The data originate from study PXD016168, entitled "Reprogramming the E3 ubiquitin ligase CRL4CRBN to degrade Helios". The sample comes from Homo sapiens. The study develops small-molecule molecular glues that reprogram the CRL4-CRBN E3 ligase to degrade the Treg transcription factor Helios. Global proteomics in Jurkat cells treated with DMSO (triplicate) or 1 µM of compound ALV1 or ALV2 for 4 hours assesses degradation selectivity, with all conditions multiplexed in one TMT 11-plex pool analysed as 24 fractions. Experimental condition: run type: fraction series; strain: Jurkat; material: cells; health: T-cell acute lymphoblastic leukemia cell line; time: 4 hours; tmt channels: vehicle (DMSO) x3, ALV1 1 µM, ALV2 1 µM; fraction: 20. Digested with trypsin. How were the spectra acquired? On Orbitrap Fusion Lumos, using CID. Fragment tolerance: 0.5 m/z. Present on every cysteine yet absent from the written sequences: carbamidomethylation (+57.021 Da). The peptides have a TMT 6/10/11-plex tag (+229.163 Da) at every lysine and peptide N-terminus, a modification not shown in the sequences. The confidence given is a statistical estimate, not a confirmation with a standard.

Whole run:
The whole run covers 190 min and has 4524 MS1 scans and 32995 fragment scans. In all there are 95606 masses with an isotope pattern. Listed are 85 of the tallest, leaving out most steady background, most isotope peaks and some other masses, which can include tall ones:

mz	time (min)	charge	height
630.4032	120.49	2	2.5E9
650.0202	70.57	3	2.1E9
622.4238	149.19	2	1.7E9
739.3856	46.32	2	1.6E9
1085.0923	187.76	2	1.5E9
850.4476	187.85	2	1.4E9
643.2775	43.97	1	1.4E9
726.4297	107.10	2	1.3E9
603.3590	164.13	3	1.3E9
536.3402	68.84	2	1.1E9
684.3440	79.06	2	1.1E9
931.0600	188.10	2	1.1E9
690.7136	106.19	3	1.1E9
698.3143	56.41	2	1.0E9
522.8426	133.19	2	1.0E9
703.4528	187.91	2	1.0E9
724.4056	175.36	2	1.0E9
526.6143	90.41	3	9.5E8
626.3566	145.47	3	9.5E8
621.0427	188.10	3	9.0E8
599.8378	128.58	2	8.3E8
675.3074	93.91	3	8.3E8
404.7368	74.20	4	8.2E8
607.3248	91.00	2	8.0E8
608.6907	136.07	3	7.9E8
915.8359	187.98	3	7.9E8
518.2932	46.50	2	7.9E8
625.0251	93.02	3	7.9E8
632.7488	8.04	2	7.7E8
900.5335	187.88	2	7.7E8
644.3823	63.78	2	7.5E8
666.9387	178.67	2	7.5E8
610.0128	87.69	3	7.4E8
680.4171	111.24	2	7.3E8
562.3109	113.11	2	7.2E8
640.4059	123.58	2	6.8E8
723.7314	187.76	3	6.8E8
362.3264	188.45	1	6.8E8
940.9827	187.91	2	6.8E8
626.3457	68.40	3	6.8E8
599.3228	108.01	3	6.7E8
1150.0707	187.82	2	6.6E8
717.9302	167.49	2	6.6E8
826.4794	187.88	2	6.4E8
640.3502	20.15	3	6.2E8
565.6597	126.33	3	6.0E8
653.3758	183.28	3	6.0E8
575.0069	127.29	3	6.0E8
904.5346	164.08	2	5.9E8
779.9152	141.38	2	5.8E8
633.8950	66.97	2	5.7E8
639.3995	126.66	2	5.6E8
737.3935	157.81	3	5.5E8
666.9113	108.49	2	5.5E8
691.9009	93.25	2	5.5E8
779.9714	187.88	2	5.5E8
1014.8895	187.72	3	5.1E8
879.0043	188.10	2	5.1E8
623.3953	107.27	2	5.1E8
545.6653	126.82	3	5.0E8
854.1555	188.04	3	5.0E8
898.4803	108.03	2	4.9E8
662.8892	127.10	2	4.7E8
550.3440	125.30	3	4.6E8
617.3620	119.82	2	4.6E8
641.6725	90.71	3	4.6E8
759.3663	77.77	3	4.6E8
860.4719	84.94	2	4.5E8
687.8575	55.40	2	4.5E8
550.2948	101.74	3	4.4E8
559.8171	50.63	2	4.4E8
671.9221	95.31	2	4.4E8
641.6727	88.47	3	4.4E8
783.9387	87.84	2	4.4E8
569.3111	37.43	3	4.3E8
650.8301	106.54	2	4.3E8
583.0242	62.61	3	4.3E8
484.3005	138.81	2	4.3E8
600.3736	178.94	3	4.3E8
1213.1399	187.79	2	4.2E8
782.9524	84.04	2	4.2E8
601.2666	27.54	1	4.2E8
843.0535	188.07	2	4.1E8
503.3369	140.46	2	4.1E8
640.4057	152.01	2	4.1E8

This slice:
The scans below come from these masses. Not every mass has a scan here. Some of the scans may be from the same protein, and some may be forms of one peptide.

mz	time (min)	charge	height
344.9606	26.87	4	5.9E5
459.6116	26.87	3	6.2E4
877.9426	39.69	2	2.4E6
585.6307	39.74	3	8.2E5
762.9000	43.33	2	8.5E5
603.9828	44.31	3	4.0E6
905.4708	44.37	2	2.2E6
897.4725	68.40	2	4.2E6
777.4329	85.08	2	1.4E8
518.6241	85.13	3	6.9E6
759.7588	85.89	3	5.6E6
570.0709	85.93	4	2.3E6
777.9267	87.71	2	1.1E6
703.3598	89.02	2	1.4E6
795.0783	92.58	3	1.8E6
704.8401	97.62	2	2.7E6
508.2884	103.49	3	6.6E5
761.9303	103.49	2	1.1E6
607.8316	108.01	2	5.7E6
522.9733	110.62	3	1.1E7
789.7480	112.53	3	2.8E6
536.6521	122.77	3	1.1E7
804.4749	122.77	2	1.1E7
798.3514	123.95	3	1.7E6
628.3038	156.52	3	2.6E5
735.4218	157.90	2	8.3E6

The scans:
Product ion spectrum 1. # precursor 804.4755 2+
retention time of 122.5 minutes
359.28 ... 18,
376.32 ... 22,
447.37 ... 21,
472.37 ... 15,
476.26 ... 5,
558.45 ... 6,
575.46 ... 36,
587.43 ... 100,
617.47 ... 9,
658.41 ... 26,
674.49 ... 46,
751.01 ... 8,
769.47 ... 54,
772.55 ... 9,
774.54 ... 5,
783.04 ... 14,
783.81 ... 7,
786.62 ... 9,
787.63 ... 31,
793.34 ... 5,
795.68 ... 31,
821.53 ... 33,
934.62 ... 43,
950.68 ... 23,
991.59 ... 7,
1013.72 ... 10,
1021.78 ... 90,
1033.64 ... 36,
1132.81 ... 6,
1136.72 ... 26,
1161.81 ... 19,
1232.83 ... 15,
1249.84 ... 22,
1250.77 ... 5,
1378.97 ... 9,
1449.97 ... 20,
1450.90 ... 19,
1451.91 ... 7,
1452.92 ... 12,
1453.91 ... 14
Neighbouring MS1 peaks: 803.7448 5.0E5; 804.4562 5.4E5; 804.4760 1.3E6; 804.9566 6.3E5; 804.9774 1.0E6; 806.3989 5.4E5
Candidate sequences:
#1 EIDAYIVQAK, probability 99%
Source protein: Receptor expression-enhancing protein 4 (REEP4, Q9H6H4)
Fragment assignments:
376.32  y1
447.37  y2
575.46  y3
674.49  y4
787.63  y5
950.68  y6
476.26  y6^2
1021.78  y7
1136.72  y8
1249.84  y9
359.28  b1
472.37  b2
587.43  b3
658.41  b4
821.53  b5
934.62  b6
1033.64  b7
1161.81  b8
558.45  y3-NH3
1232.83  b9 or y9-NH3
795.68  precursor-H2O^2
1250.77  y9+i

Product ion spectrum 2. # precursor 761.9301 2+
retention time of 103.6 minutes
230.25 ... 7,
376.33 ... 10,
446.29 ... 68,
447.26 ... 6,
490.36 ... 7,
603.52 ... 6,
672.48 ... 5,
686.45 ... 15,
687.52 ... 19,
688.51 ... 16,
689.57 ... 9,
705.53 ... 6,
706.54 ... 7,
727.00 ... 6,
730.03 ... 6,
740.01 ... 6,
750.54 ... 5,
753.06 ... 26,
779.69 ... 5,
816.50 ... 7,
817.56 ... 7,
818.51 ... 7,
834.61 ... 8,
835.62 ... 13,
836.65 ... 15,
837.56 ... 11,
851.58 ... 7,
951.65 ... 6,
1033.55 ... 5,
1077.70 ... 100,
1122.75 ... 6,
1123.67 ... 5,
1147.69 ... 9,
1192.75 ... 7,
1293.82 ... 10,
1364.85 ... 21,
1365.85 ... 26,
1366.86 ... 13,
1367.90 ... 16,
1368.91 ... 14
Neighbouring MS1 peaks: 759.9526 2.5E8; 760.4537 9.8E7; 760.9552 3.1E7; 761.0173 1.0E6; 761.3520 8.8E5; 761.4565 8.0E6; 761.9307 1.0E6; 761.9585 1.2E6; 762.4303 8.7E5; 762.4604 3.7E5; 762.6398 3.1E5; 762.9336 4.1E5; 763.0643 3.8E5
Candidate sequences:
#1 TDPETFLNK, probability 99%
Source protein: EF-hand calcium-binding domain-containing protein 7 (EFCAB7, A8K855)
Fragment assignments:
376.33  y1
490.36  y2
603.52  y3
750.54  y4
851.58  y5
1077.70  y7
1192.75  y8
446.29  b2
672.48  b4
1033.55  b7
1147.69  b8
834.61  y5-NH3
753.06  precursor-H2O^2
447.26  b2+i

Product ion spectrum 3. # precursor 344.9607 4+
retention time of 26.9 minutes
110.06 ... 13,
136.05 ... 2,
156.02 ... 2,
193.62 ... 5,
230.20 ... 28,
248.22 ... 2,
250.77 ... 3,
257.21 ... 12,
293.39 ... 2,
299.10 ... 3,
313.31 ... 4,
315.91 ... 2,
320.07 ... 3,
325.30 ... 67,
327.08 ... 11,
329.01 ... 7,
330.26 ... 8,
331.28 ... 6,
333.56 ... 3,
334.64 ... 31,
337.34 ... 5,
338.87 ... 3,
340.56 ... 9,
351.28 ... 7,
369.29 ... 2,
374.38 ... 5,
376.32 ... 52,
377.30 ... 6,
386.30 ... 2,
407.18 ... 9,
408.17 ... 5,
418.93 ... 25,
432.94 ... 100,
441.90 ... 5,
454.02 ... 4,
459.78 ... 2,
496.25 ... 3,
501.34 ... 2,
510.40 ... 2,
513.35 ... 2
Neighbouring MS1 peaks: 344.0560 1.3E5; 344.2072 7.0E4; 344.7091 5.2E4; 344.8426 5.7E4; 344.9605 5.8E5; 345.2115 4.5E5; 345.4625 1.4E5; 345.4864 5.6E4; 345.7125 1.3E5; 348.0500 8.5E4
Candidate sequences:
#1 RPFAYHK, probability 99%
Source protein: Nuclear pore complex protein Nup214 (NUP214, P35658)
Fragment assignments:
376.32  y1
513.35  y2
257.21  y2^2
374.38  y4^2
386.30  b1
351.28  b4^2
432.94  b5^2
501.34  b6^2
334.64  b6^3
340.56  precursor-H2O^4
110.06  imm H
136.05  imm Y
377.30  y1+i

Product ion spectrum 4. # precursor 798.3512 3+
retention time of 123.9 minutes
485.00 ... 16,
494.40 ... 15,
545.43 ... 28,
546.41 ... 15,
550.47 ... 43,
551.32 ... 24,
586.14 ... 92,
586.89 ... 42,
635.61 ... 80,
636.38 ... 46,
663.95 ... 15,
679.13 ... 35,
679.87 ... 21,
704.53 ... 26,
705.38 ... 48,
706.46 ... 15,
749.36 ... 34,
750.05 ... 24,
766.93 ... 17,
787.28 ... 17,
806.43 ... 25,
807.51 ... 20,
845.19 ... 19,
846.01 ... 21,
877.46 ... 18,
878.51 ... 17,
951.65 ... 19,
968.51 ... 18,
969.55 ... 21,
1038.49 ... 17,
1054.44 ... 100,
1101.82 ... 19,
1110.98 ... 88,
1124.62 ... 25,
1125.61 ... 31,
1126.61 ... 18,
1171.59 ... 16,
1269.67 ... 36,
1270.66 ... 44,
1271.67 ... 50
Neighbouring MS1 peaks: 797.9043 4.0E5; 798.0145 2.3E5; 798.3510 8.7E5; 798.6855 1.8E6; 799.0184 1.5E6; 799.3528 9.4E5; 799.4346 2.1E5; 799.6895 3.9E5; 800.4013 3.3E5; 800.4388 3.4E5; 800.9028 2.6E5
Candidate sequences:
#1 ACAECFMAVSCATCQEIR, probability 90%
Source protein: Serine/threonine-protein phosphatase 4 regulatory subunit 1 (PPP4R1, Q8TF05)
Fragment assignments:
545.43  y4
705.38  y5
806.43  y6
877.46  y7
1124.62  y9
787.28  y13^2
968.51  b6
485.00  b6^2
550.47  b7^2
1269.67  b9
635.61  b9^2
679.13  b10^2
845.19  b13^2
704.53  y12-H2O^2
750.05  b11-H2O^2
706.46  y5+i

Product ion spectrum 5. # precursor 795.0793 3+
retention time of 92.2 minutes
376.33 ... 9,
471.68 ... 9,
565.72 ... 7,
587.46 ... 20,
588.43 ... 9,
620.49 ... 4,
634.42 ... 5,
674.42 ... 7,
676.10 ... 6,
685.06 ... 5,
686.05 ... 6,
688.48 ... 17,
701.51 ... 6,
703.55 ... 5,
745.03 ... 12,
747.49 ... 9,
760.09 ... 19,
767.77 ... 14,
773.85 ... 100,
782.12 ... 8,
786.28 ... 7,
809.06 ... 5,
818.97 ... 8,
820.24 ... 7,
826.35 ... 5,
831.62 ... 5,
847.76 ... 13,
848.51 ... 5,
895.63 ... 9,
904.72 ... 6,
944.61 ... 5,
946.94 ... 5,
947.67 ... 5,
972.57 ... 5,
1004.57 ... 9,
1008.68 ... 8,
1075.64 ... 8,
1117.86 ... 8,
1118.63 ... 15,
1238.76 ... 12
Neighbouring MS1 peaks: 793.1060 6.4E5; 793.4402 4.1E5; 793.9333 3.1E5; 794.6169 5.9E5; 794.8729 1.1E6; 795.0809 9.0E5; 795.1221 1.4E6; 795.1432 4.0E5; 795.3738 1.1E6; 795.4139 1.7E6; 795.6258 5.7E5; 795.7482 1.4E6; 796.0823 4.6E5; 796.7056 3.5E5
Candidate sequences:
#1 TLSTDSIQYHLQM[+15.9949]EDK, probability 99%
Source protein: Fibronectin type-III domain-containing protein 3A (FNDC3A, Q9Y2H6)
Fragment assignments:
376.33  y1
620.49  y3
895.63  y5
1008.68  y6
818.97  y11^2
747.49  b5
947.67  b7
1075.64  b8
1238.76  b9
688.48  b10^2
745.03  b11^2
809.06  b12^2
1004.57  b15^2

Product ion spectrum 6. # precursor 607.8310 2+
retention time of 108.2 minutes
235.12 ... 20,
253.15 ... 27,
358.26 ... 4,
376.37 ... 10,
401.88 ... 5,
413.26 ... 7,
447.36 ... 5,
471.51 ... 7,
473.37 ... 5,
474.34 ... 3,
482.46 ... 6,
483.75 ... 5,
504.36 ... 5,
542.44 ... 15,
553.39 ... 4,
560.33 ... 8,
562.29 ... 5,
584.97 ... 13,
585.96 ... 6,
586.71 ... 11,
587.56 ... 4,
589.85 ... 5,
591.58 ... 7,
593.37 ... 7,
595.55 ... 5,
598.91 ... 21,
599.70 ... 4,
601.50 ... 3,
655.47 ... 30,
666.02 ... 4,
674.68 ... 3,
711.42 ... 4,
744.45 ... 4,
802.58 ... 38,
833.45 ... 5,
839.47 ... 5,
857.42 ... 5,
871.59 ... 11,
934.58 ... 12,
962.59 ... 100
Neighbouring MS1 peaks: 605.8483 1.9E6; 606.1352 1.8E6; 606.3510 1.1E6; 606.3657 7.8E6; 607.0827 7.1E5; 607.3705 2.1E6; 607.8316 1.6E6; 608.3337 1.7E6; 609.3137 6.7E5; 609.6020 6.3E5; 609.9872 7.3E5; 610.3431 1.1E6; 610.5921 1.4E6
Candidate sequences:
#1 QLAIFCPH, probability 99%
Source protein: Exopolyphosphatase PRUNE1 (PRUNE1, Q86TP1)
Fragment assignments:
253.15  y2
413.26  y3
560.33  y4
744.45  y6
857.42  y7
358.26  b1
471.51  b2
542.44  b3
655.47  b4
802.58  b5
962.59  b6
235.12  y2-H2O
839.47  y7-H2O
934.58  a6
598.91  precursor-H2O^2

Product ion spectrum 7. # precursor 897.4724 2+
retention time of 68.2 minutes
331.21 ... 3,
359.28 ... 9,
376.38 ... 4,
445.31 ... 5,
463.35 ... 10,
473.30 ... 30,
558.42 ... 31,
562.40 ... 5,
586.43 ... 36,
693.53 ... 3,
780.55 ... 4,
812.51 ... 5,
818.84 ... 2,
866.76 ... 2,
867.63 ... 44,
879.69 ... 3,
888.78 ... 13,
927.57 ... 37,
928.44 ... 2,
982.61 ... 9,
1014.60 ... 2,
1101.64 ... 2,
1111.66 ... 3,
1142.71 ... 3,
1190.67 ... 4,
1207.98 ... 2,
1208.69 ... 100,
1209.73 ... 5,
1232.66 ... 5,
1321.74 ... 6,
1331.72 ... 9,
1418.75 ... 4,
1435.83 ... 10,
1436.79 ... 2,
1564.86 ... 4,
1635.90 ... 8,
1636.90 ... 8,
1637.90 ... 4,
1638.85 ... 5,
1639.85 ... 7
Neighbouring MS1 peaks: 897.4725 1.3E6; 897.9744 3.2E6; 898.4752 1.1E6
Candidate sequences:
#1 ENIPEDSSMVSK, probability 99%
Source protein: Serine/threonine-protein kinase 17B (STK17B, O94768)
Fragment assignments:
376.38  y1
463.35  y2
562.40  y3
693.53  y4
780.55  y5
867.63  y6
982.61  y7
1111.66  y8
1208.69  y9
1321.74  y10
1435.83  y11
359.28  b1
473.30  b2
586.43  b3
812.51  b5
927.57  b6
1014.60  b7
1101.64  b8
1232.66  b9
1331.72  b10
1190.67  y9-H2O
331.21  a1
558.42  a3
888.78  precursor-H2O^2
928.44  b6+i
1209.73  y9+i
1436.79  y11+i

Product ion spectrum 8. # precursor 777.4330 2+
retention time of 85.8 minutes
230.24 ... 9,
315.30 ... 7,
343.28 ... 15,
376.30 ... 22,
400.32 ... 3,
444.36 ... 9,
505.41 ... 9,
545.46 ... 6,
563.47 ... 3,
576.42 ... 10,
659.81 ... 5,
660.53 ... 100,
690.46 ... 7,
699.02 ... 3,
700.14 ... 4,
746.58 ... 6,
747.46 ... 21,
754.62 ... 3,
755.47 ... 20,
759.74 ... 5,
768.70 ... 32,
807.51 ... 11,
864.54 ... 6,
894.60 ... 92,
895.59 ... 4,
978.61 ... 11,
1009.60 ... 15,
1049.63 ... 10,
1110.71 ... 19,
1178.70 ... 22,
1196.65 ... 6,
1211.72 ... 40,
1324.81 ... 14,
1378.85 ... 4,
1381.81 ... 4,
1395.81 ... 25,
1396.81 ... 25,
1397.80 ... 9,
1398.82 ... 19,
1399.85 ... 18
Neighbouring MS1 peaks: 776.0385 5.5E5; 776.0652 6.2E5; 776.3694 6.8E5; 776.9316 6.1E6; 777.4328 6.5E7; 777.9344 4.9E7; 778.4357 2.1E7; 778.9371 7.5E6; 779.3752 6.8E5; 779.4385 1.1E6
Candidate sequences:
#1 LTTDFGNAEK, probability 99%
Source protein: Transferrin receptor protein 1 (TFRC, P02786)
Fragment assignments:
376.30  y1
505.41  y2
576.42  y3
690.46  y4
747.46  y5
894.60  y6
1009.60  y7
1110.71  y8
1211.72  y9
343.28  b1
444.36  b2
545.46  b3
660.53  b4
807.51  b5
864.54  b6
978.61  b7
1049.63  b8
1178.70  b9
315.30  a1
768.70  precursor-H2O^2
895.59  y6+i

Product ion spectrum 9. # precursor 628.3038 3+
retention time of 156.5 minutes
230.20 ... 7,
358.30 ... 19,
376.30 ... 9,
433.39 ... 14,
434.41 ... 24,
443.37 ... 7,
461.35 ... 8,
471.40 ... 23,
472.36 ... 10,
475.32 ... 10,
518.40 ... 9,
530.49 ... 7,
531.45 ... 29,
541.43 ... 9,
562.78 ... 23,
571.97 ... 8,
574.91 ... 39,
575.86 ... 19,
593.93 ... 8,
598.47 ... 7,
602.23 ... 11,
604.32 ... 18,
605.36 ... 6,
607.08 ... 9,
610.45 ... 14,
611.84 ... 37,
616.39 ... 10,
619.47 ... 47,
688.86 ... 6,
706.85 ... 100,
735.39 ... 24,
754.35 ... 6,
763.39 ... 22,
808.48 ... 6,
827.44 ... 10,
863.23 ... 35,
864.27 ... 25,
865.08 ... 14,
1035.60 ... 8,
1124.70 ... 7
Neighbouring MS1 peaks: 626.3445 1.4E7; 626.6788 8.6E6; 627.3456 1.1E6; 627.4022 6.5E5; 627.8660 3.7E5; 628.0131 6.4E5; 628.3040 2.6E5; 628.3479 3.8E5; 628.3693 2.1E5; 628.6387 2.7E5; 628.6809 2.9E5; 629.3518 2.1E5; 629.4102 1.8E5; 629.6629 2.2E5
Candidate sequences:
#1 QGFMDLNLMEANDR, probability 99%
Source protein: EF-hand calcium-binding domain-containing protein 7 (EFCAB7, A8K855)
Fragment assignments:
475.32  y4
604.32  y5
735.39  y6
763.39  y13^2
358.30  b1
808.48  b5
461.35  b6^2
1035.60  b7
518.40  b7^2
574.91  b8^2
754.35  y13-H2O^2
605.36  y5+i

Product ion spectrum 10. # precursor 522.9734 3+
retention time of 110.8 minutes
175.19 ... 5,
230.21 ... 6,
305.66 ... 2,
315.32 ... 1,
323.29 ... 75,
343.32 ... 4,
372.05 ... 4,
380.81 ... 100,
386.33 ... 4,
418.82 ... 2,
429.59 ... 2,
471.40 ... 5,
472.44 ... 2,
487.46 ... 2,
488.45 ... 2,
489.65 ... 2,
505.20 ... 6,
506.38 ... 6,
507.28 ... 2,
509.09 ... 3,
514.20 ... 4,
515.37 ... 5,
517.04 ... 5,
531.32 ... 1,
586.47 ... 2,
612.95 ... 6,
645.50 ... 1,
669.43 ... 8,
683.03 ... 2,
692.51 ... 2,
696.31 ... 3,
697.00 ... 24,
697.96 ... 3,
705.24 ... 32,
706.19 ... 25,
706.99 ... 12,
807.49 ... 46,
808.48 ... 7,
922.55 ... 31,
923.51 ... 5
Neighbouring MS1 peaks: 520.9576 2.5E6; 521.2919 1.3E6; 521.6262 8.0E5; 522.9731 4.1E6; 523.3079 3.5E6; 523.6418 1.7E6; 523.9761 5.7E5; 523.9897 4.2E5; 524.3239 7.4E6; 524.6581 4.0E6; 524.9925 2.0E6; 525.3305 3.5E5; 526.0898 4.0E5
Candidate sequences:
#1 LYWDDLKR, probability 99%
Source protein: Transferrin receptor protein 1 (TFRC, P02786)
Fragment assignments:
175.19  y1
645.50  y3
323.29  y3^2
380.81  y4^2
612.95  y7^2
343.32  b1
506.38  b2
692.51  b3
807.49  b4
922.55  b5
697.00  b7^2
515.37  y2-NH3
315.32  a1
517.04  precursor-H2O^3
507.28  b2+i
808.48  b4+i
923.51  b5+i

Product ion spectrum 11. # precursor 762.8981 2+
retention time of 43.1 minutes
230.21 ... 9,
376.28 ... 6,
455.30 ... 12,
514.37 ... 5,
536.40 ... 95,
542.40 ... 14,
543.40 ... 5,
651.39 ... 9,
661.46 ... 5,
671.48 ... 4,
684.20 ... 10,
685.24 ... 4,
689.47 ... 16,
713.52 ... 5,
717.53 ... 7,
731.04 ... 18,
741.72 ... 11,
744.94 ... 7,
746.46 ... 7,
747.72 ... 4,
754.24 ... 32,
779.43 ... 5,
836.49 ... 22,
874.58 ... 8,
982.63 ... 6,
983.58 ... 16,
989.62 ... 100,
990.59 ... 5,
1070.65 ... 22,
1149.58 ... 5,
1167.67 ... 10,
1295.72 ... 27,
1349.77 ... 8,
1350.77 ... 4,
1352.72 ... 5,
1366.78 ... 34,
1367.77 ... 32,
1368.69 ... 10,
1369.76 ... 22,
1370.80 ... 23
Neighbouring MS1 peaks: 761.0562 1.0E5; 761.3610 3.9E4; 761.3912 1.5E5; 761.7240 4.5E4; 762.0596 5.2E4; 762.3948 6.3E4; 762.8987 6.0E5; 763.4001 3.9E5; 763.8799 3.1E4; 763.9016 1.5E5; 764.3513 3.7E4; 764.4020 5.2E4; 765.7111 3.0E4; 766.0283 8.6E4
Candidate sequences:
#1 PQSFGQDCK, probability 99%
Source protein: PHD finger protein 20-like protein 1 (PHF20L1, A8MW92)
Fragment assignments:
376.28  y1
536.40  y2
651.39  y3
779.43  y4
836.49  y5
983.58  y6
1070.65  y7
455.30  b2
542.40  b3
689.47  b4
746.46  b5
874.58  b6
989.62  b7
1149.58  b8
671.48  b4-H2O
514.37  a3
661.46  a4
754.24  precursor-H2O^2
543.40  b3+i
990.59  b7+i

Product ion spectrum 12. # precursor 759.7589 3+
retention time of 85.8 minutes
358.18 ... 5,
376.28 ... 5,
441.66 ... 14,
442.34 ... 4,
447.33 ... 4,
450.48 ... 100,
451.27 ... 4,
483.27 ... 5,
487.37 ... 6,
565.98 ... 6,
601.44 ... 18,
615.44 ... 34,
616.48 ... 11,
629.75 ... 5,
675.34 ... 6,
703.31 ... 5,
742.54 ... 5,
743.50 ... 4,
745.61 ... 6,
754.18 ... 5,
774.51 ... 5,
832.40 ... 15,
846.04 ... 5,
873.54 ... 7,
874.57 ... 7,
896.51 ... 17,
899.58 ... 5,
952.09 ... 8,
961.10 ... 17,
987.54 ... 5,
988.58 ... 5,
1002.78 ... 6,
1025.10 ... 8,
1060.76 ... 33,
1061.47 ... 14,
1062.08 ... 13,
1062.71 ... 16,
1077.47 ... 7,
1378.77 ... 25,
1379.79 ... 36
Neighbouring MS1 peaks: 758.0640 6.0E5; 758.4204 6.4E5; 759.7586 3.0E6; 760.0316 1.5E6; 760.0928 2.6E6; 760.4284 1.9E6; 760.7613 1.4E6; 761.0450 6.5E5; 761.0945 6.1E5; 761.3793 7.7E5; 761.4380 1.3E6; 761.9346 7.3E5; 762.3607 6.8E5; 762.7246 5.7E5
Candidate sequences:
#1 QETSVVNYIDQRPAAK, probability 99%
Source protein: Proton-activated chloride channel (PACC1, Q9H813)
Fragment assignments:
376.28  y1
447.33  y2
615.44  y4
899.58  y6
450.48  y6^2
358.18  b1
487.37  b2
675.34  b4
774.51  b5
873.54  b6
987.54  b7
1378.77  b10
832.40  b12^2
616.48  y4+i

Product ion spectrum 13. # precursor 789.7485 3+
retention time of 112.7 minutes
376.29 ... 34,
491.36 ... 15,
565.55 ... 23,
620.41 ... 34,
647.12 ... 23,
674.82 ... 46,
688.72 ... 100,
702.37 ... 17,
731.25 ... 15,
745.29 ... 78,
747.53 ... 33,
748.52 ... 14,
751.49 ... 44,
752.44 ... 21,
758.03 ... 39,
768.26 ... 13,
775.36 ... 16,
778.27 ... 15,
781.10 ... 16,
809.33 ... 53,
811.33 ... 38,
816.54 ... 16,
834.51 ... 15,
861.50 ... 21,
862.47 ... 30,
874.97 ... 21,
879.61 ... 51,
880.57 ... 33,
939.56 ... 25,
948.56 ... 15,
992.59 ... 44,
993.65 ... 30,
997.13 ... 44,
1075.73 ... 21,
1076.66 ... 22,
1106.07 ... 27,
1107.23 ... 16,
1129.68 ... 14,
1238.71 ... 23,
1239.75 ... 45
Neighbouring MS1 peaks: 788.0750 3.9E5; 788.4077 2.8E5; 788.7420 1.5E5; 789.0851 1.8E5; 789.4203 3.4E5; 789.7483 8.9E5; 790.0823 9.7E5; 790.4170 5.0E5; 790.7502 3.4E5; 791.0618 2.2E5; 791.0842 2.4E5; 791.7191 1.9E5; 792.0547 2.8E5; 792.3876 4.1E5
Compared with scan 5, this peptide measures about 15.99 Da lighter. Shared peaks include scan 5's b5, b8, b9, b10^2, b11^2, b12^2, y1 and y3. Shifted by that mass, divided by the ion's charge: that scan's y5 to 879.61, y6 to 992.59, y11^2 to 811.33.
Candidate sequences:
#1 TLSTDSIQYHLQMEDK, probability 99%
Source protein: Fibronectin type-III domain-containing protein 3A (FNDC3A, Q9Y2H6)
Fragment assignments:
376.29  y1
491.36  y2
620.41  y3
751.49  y4
879.61  y5
992.59  y6
1129.68  y7
565.55  y7^2
647.12  y8^2
811.33  y11^2
747.53  b5
834.51  b6
1075.73  b8
1238.71  b9
688.72  b10^2
745.29  b11^2
809.33  b12^2
861.50  y5-H2O
862.47  y5-NH3
816.54  b6-H2O
748.52  b5+i
752.44  y4+i
880.57  y5+i
993.65  y6+i

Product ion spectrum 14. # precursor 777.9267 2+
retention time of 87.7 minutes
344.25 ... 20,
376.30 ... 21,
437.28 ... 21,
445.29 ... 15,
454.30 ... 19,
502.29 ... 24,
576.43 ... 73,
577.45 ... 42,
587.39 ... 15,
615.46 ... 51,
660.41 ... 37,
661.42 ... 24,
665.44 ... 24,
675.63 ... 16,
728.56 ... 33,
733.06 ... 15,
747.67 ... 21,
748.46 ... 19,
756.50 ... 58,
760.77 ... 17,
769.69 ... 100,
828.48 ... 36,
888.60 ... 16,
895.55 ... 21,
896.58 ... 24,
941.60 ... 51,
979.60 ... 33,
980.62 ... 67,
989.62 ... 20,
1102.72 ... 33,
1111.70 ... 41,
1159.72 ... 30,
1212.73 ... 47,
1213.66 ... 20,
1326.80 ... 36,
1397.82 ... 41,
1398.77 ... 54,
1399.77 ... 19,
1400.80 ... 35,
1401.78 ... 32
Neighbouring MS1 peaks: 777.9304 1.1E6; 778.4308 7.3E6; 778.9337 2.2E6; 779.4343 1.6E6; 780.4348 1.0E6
Against scan 8, the neutral mass is about 0.99 Da heavier. The peaks in common include scan 8's b4, y1 and y3.
Candidate sequences:
#1 LTTDFGN[+0.9840]AEK, probability 98%
Source protein: Transferrin receptor protein 1 (TFRC, P02786)
Fragment assignments:
376.30  y1
576.43  y3
748.46  y5
895.55  y6
1111.70  y8
1212.73  y9
660.41  b4
979.60  b7
1213.66  y9+i

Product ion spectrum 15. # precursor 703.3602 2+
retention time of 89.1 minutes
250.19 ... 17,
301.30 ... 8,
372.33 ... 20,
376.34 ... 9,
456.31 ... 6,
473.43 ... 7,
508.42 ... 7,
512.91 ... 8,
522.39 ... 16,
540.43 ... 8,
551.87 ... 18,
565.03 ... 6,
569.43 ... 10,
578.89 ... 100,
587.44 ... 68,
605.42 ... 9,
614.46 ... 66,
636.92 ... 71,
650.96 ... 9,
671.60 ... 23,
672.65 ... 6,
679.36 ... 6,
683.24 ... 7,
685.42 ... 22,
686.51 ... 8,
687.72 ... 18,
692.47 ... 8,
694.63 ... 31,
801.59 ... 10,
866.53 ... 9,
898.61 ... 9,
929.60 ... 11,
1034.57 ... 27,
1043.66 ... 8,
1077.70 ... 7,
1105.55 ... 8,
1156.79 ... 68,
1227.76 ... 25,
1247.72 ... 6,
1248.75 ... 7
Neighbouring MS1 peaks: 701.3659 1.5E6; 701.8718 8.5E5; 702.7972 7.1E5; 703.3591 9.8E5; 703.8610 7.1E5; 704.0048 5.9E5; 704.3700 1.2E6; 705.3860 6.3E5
Candidate sequences:
#1 AAPAGGFQNIAC, probability 99%
Source protein: tRNA (guanine-N(7)-)-methyltransferase (METTL1, Q9UBP6)
Fragment assignments:
250.19  y2
605.42  y5
866.53  y8
1034.57  y10
1105.55  y11
301.30  b1
372.33  b2
540.43  b4
801.59  b7
929.60  b8
1043.66  b9
1156.79  b10
1227.76  b11
587.44  y5-H2O
522.39  b4-H2O
569.43  a5
694.63  precursor-H2O^2

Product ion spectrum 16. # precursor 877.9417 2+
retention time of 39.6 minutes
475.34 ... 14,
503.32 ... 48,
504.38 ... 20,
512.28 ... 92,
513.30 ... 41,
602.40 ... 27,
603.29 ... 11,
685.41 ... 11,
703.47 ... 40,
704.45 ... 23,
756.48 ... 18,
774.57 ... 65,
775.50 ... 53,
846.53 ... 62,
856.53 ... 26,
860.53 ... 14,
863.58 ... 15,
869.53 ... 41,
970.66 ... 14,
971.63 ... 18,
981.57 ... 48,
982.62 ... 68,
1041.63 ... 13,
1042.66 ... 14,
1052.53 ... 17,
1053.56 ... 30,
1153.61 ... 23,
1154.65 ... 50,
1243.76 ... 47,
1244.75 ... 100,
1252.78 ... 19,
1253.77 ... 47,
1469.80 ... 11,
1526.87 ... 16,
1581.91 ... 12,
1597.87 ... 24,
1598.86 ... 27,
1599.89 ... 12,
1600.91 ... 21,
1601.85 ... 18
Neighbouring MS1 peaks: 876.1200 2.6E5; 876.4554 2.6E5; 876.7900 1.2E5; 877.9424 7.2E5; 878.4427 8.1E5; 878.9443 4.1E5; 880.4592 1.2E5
Candidate sequences:
#1 GSEVTAPVASDSSYR, probability 99%
Source protein: PHD finger protein 20-like protein 1 (PHF20L1, A8MW92)
Fragment assignments:
512.28  y4
981.57  y9
1052.53  y10
1153.61  y11
1252.78  y12
503.32  b3
602.40  b4
703.47  b5
774.57  b6
970.66  b8
1041.63  b9
1243.76  b11
685.41  b5-H2O
756.48  b6-H2O
475.34  a3
504.38  b3+i
513.30  y4+i
603.29  b4+i
704.45  b5+i

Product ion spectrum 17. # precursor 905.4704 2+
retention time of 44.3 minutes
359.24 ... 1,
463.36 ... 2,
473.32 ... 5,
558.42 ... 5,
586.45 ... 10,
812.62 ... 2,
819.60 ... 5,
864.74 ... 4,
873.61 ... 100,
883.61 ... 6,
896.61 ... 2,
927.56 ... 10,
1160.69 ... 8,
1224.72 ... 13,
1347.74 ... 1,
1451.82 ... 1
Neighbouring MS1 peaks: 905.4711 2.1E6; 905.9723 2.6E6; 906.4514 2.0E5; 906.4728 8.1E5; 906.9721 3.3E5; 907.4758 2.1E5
Against scan 7, this peptide measures about 16.00 Da heavier. Recurring here: scan 7's b2, b3, b5, b6 and y2. Shifted by that mass: scan 7's b10 to 1347.74, y6 to 883.61, y9 to 1224.72, y11 to 1451.82.
Candidate sequences:
#1 ENIPEDSSM[+15.9949]VSK, probability 99%
Source protein: Serine/threonine-protein kinase 17B (STK17B, O94768)
Fragment assignments:
463.36  y2
883.61  y6
1224.72  y9
1451.82  y11
473.32  b2
586.45  b3
812.62  b5
927.56  b6
1347.74  b10
558.42  a3
896.61  precursor-H2O^2

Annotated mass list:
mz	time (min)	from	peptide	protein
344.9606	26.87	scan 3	RPFAYHK	NUP214
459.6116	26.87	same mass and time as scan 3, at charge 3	RPFAYHK	NUP214
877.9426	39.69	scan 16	GSEVTAPVASDSSYR	PHF20L1
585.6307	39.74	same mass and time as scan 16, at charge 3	GSEVTAPVASDSSYR	PHF20L1
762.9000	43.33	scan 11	PQSFGQDCK	PHF20L1
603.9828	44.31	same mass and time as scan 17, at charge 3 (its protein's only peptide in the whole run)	ENIPEDSSM[+15.9949]VSK	STK17B (rests on one peptide)
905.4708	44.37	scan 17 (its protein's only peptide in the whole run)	ENIPEDSSM[+15.9949]VSK	STK17B (rests on one peptide)
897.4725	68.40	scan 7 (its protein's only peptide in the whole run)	ENIPEDSSMVSK	STK17B (rests on one peptide)
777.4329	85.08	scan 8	LTTDFGNAEK	TFRC
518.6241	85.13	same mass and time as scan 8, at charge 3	LTTDFGNAEK	TFRC
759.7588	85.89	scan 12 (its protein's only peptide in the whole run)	QETSVVNYIDQRPAAK	PACC1 (rests on one peptide)
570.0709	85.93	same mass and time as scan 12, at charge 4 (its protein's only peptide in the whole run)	QETSVVNYIDQRPAAK	PACC1 (rests on one peptide)
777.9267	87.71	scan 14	LTTDFGN[+0.9840]AEK	TFRC
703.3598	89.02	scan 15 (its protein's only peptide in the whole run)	AAPAGGFQNIAC	METTL1 (rests on one peptide)
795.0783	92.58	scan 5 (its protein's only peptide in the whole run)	TLSTDSIQYHLQM[+15.9949]EDK	FNDC3A (rests on one peptide)
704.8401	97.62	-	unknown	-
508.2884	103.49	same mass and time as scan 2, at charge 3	TDPETFLNK	EFCAB7
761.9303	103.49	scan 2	TDPETFLNK	EFCAB7
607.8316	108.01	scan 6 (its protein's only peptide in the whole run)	QLAIFCPH	PRUNE1 (rests on one peptide)
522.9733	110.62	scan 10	LYWDDLKR	TFRC
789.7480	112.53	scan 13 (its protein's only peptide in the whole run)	TLSTDSIQYHLQMEDK	FNDC3A (rests on one peptide)
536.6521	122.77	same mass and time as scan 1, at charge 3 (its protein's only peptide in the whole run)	EIDAYIVQAK	REEP4 (rests on one peptide)
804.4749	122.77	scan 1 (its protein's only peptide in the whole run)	EIDAYIVQAK	REEP4 (rests on one peptide)
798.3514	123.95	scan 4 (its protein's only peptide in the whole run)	ACAECFMAVSCATCQEIR	PPP4R1 (rests on one peptide)
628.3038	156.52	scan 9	QGFMDLNLMEANDR	EFCAB7
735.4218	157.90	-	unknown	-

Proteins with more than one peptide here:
- Scans 2 and 9: 2 peptides of EF-hand calcium-binding domain-containing protein 7 (EFCAB7, A8K855). These scans cover residues 219-227 and 462-475 of its 629 residues.
- Scans 8, 10 and 14: 2 peptides of Transferrin receptor protein 1 (TFRC, P02786). These scans cover residues 122-129 and 656-665 of its 760 residues.
- Scans 11 and 16: 2 peptides of PHD finger protein 20-like protein 1 (PHF20L1, A8MW92). These scans cover residues 480-494 and 866-874 of its 1017 residues.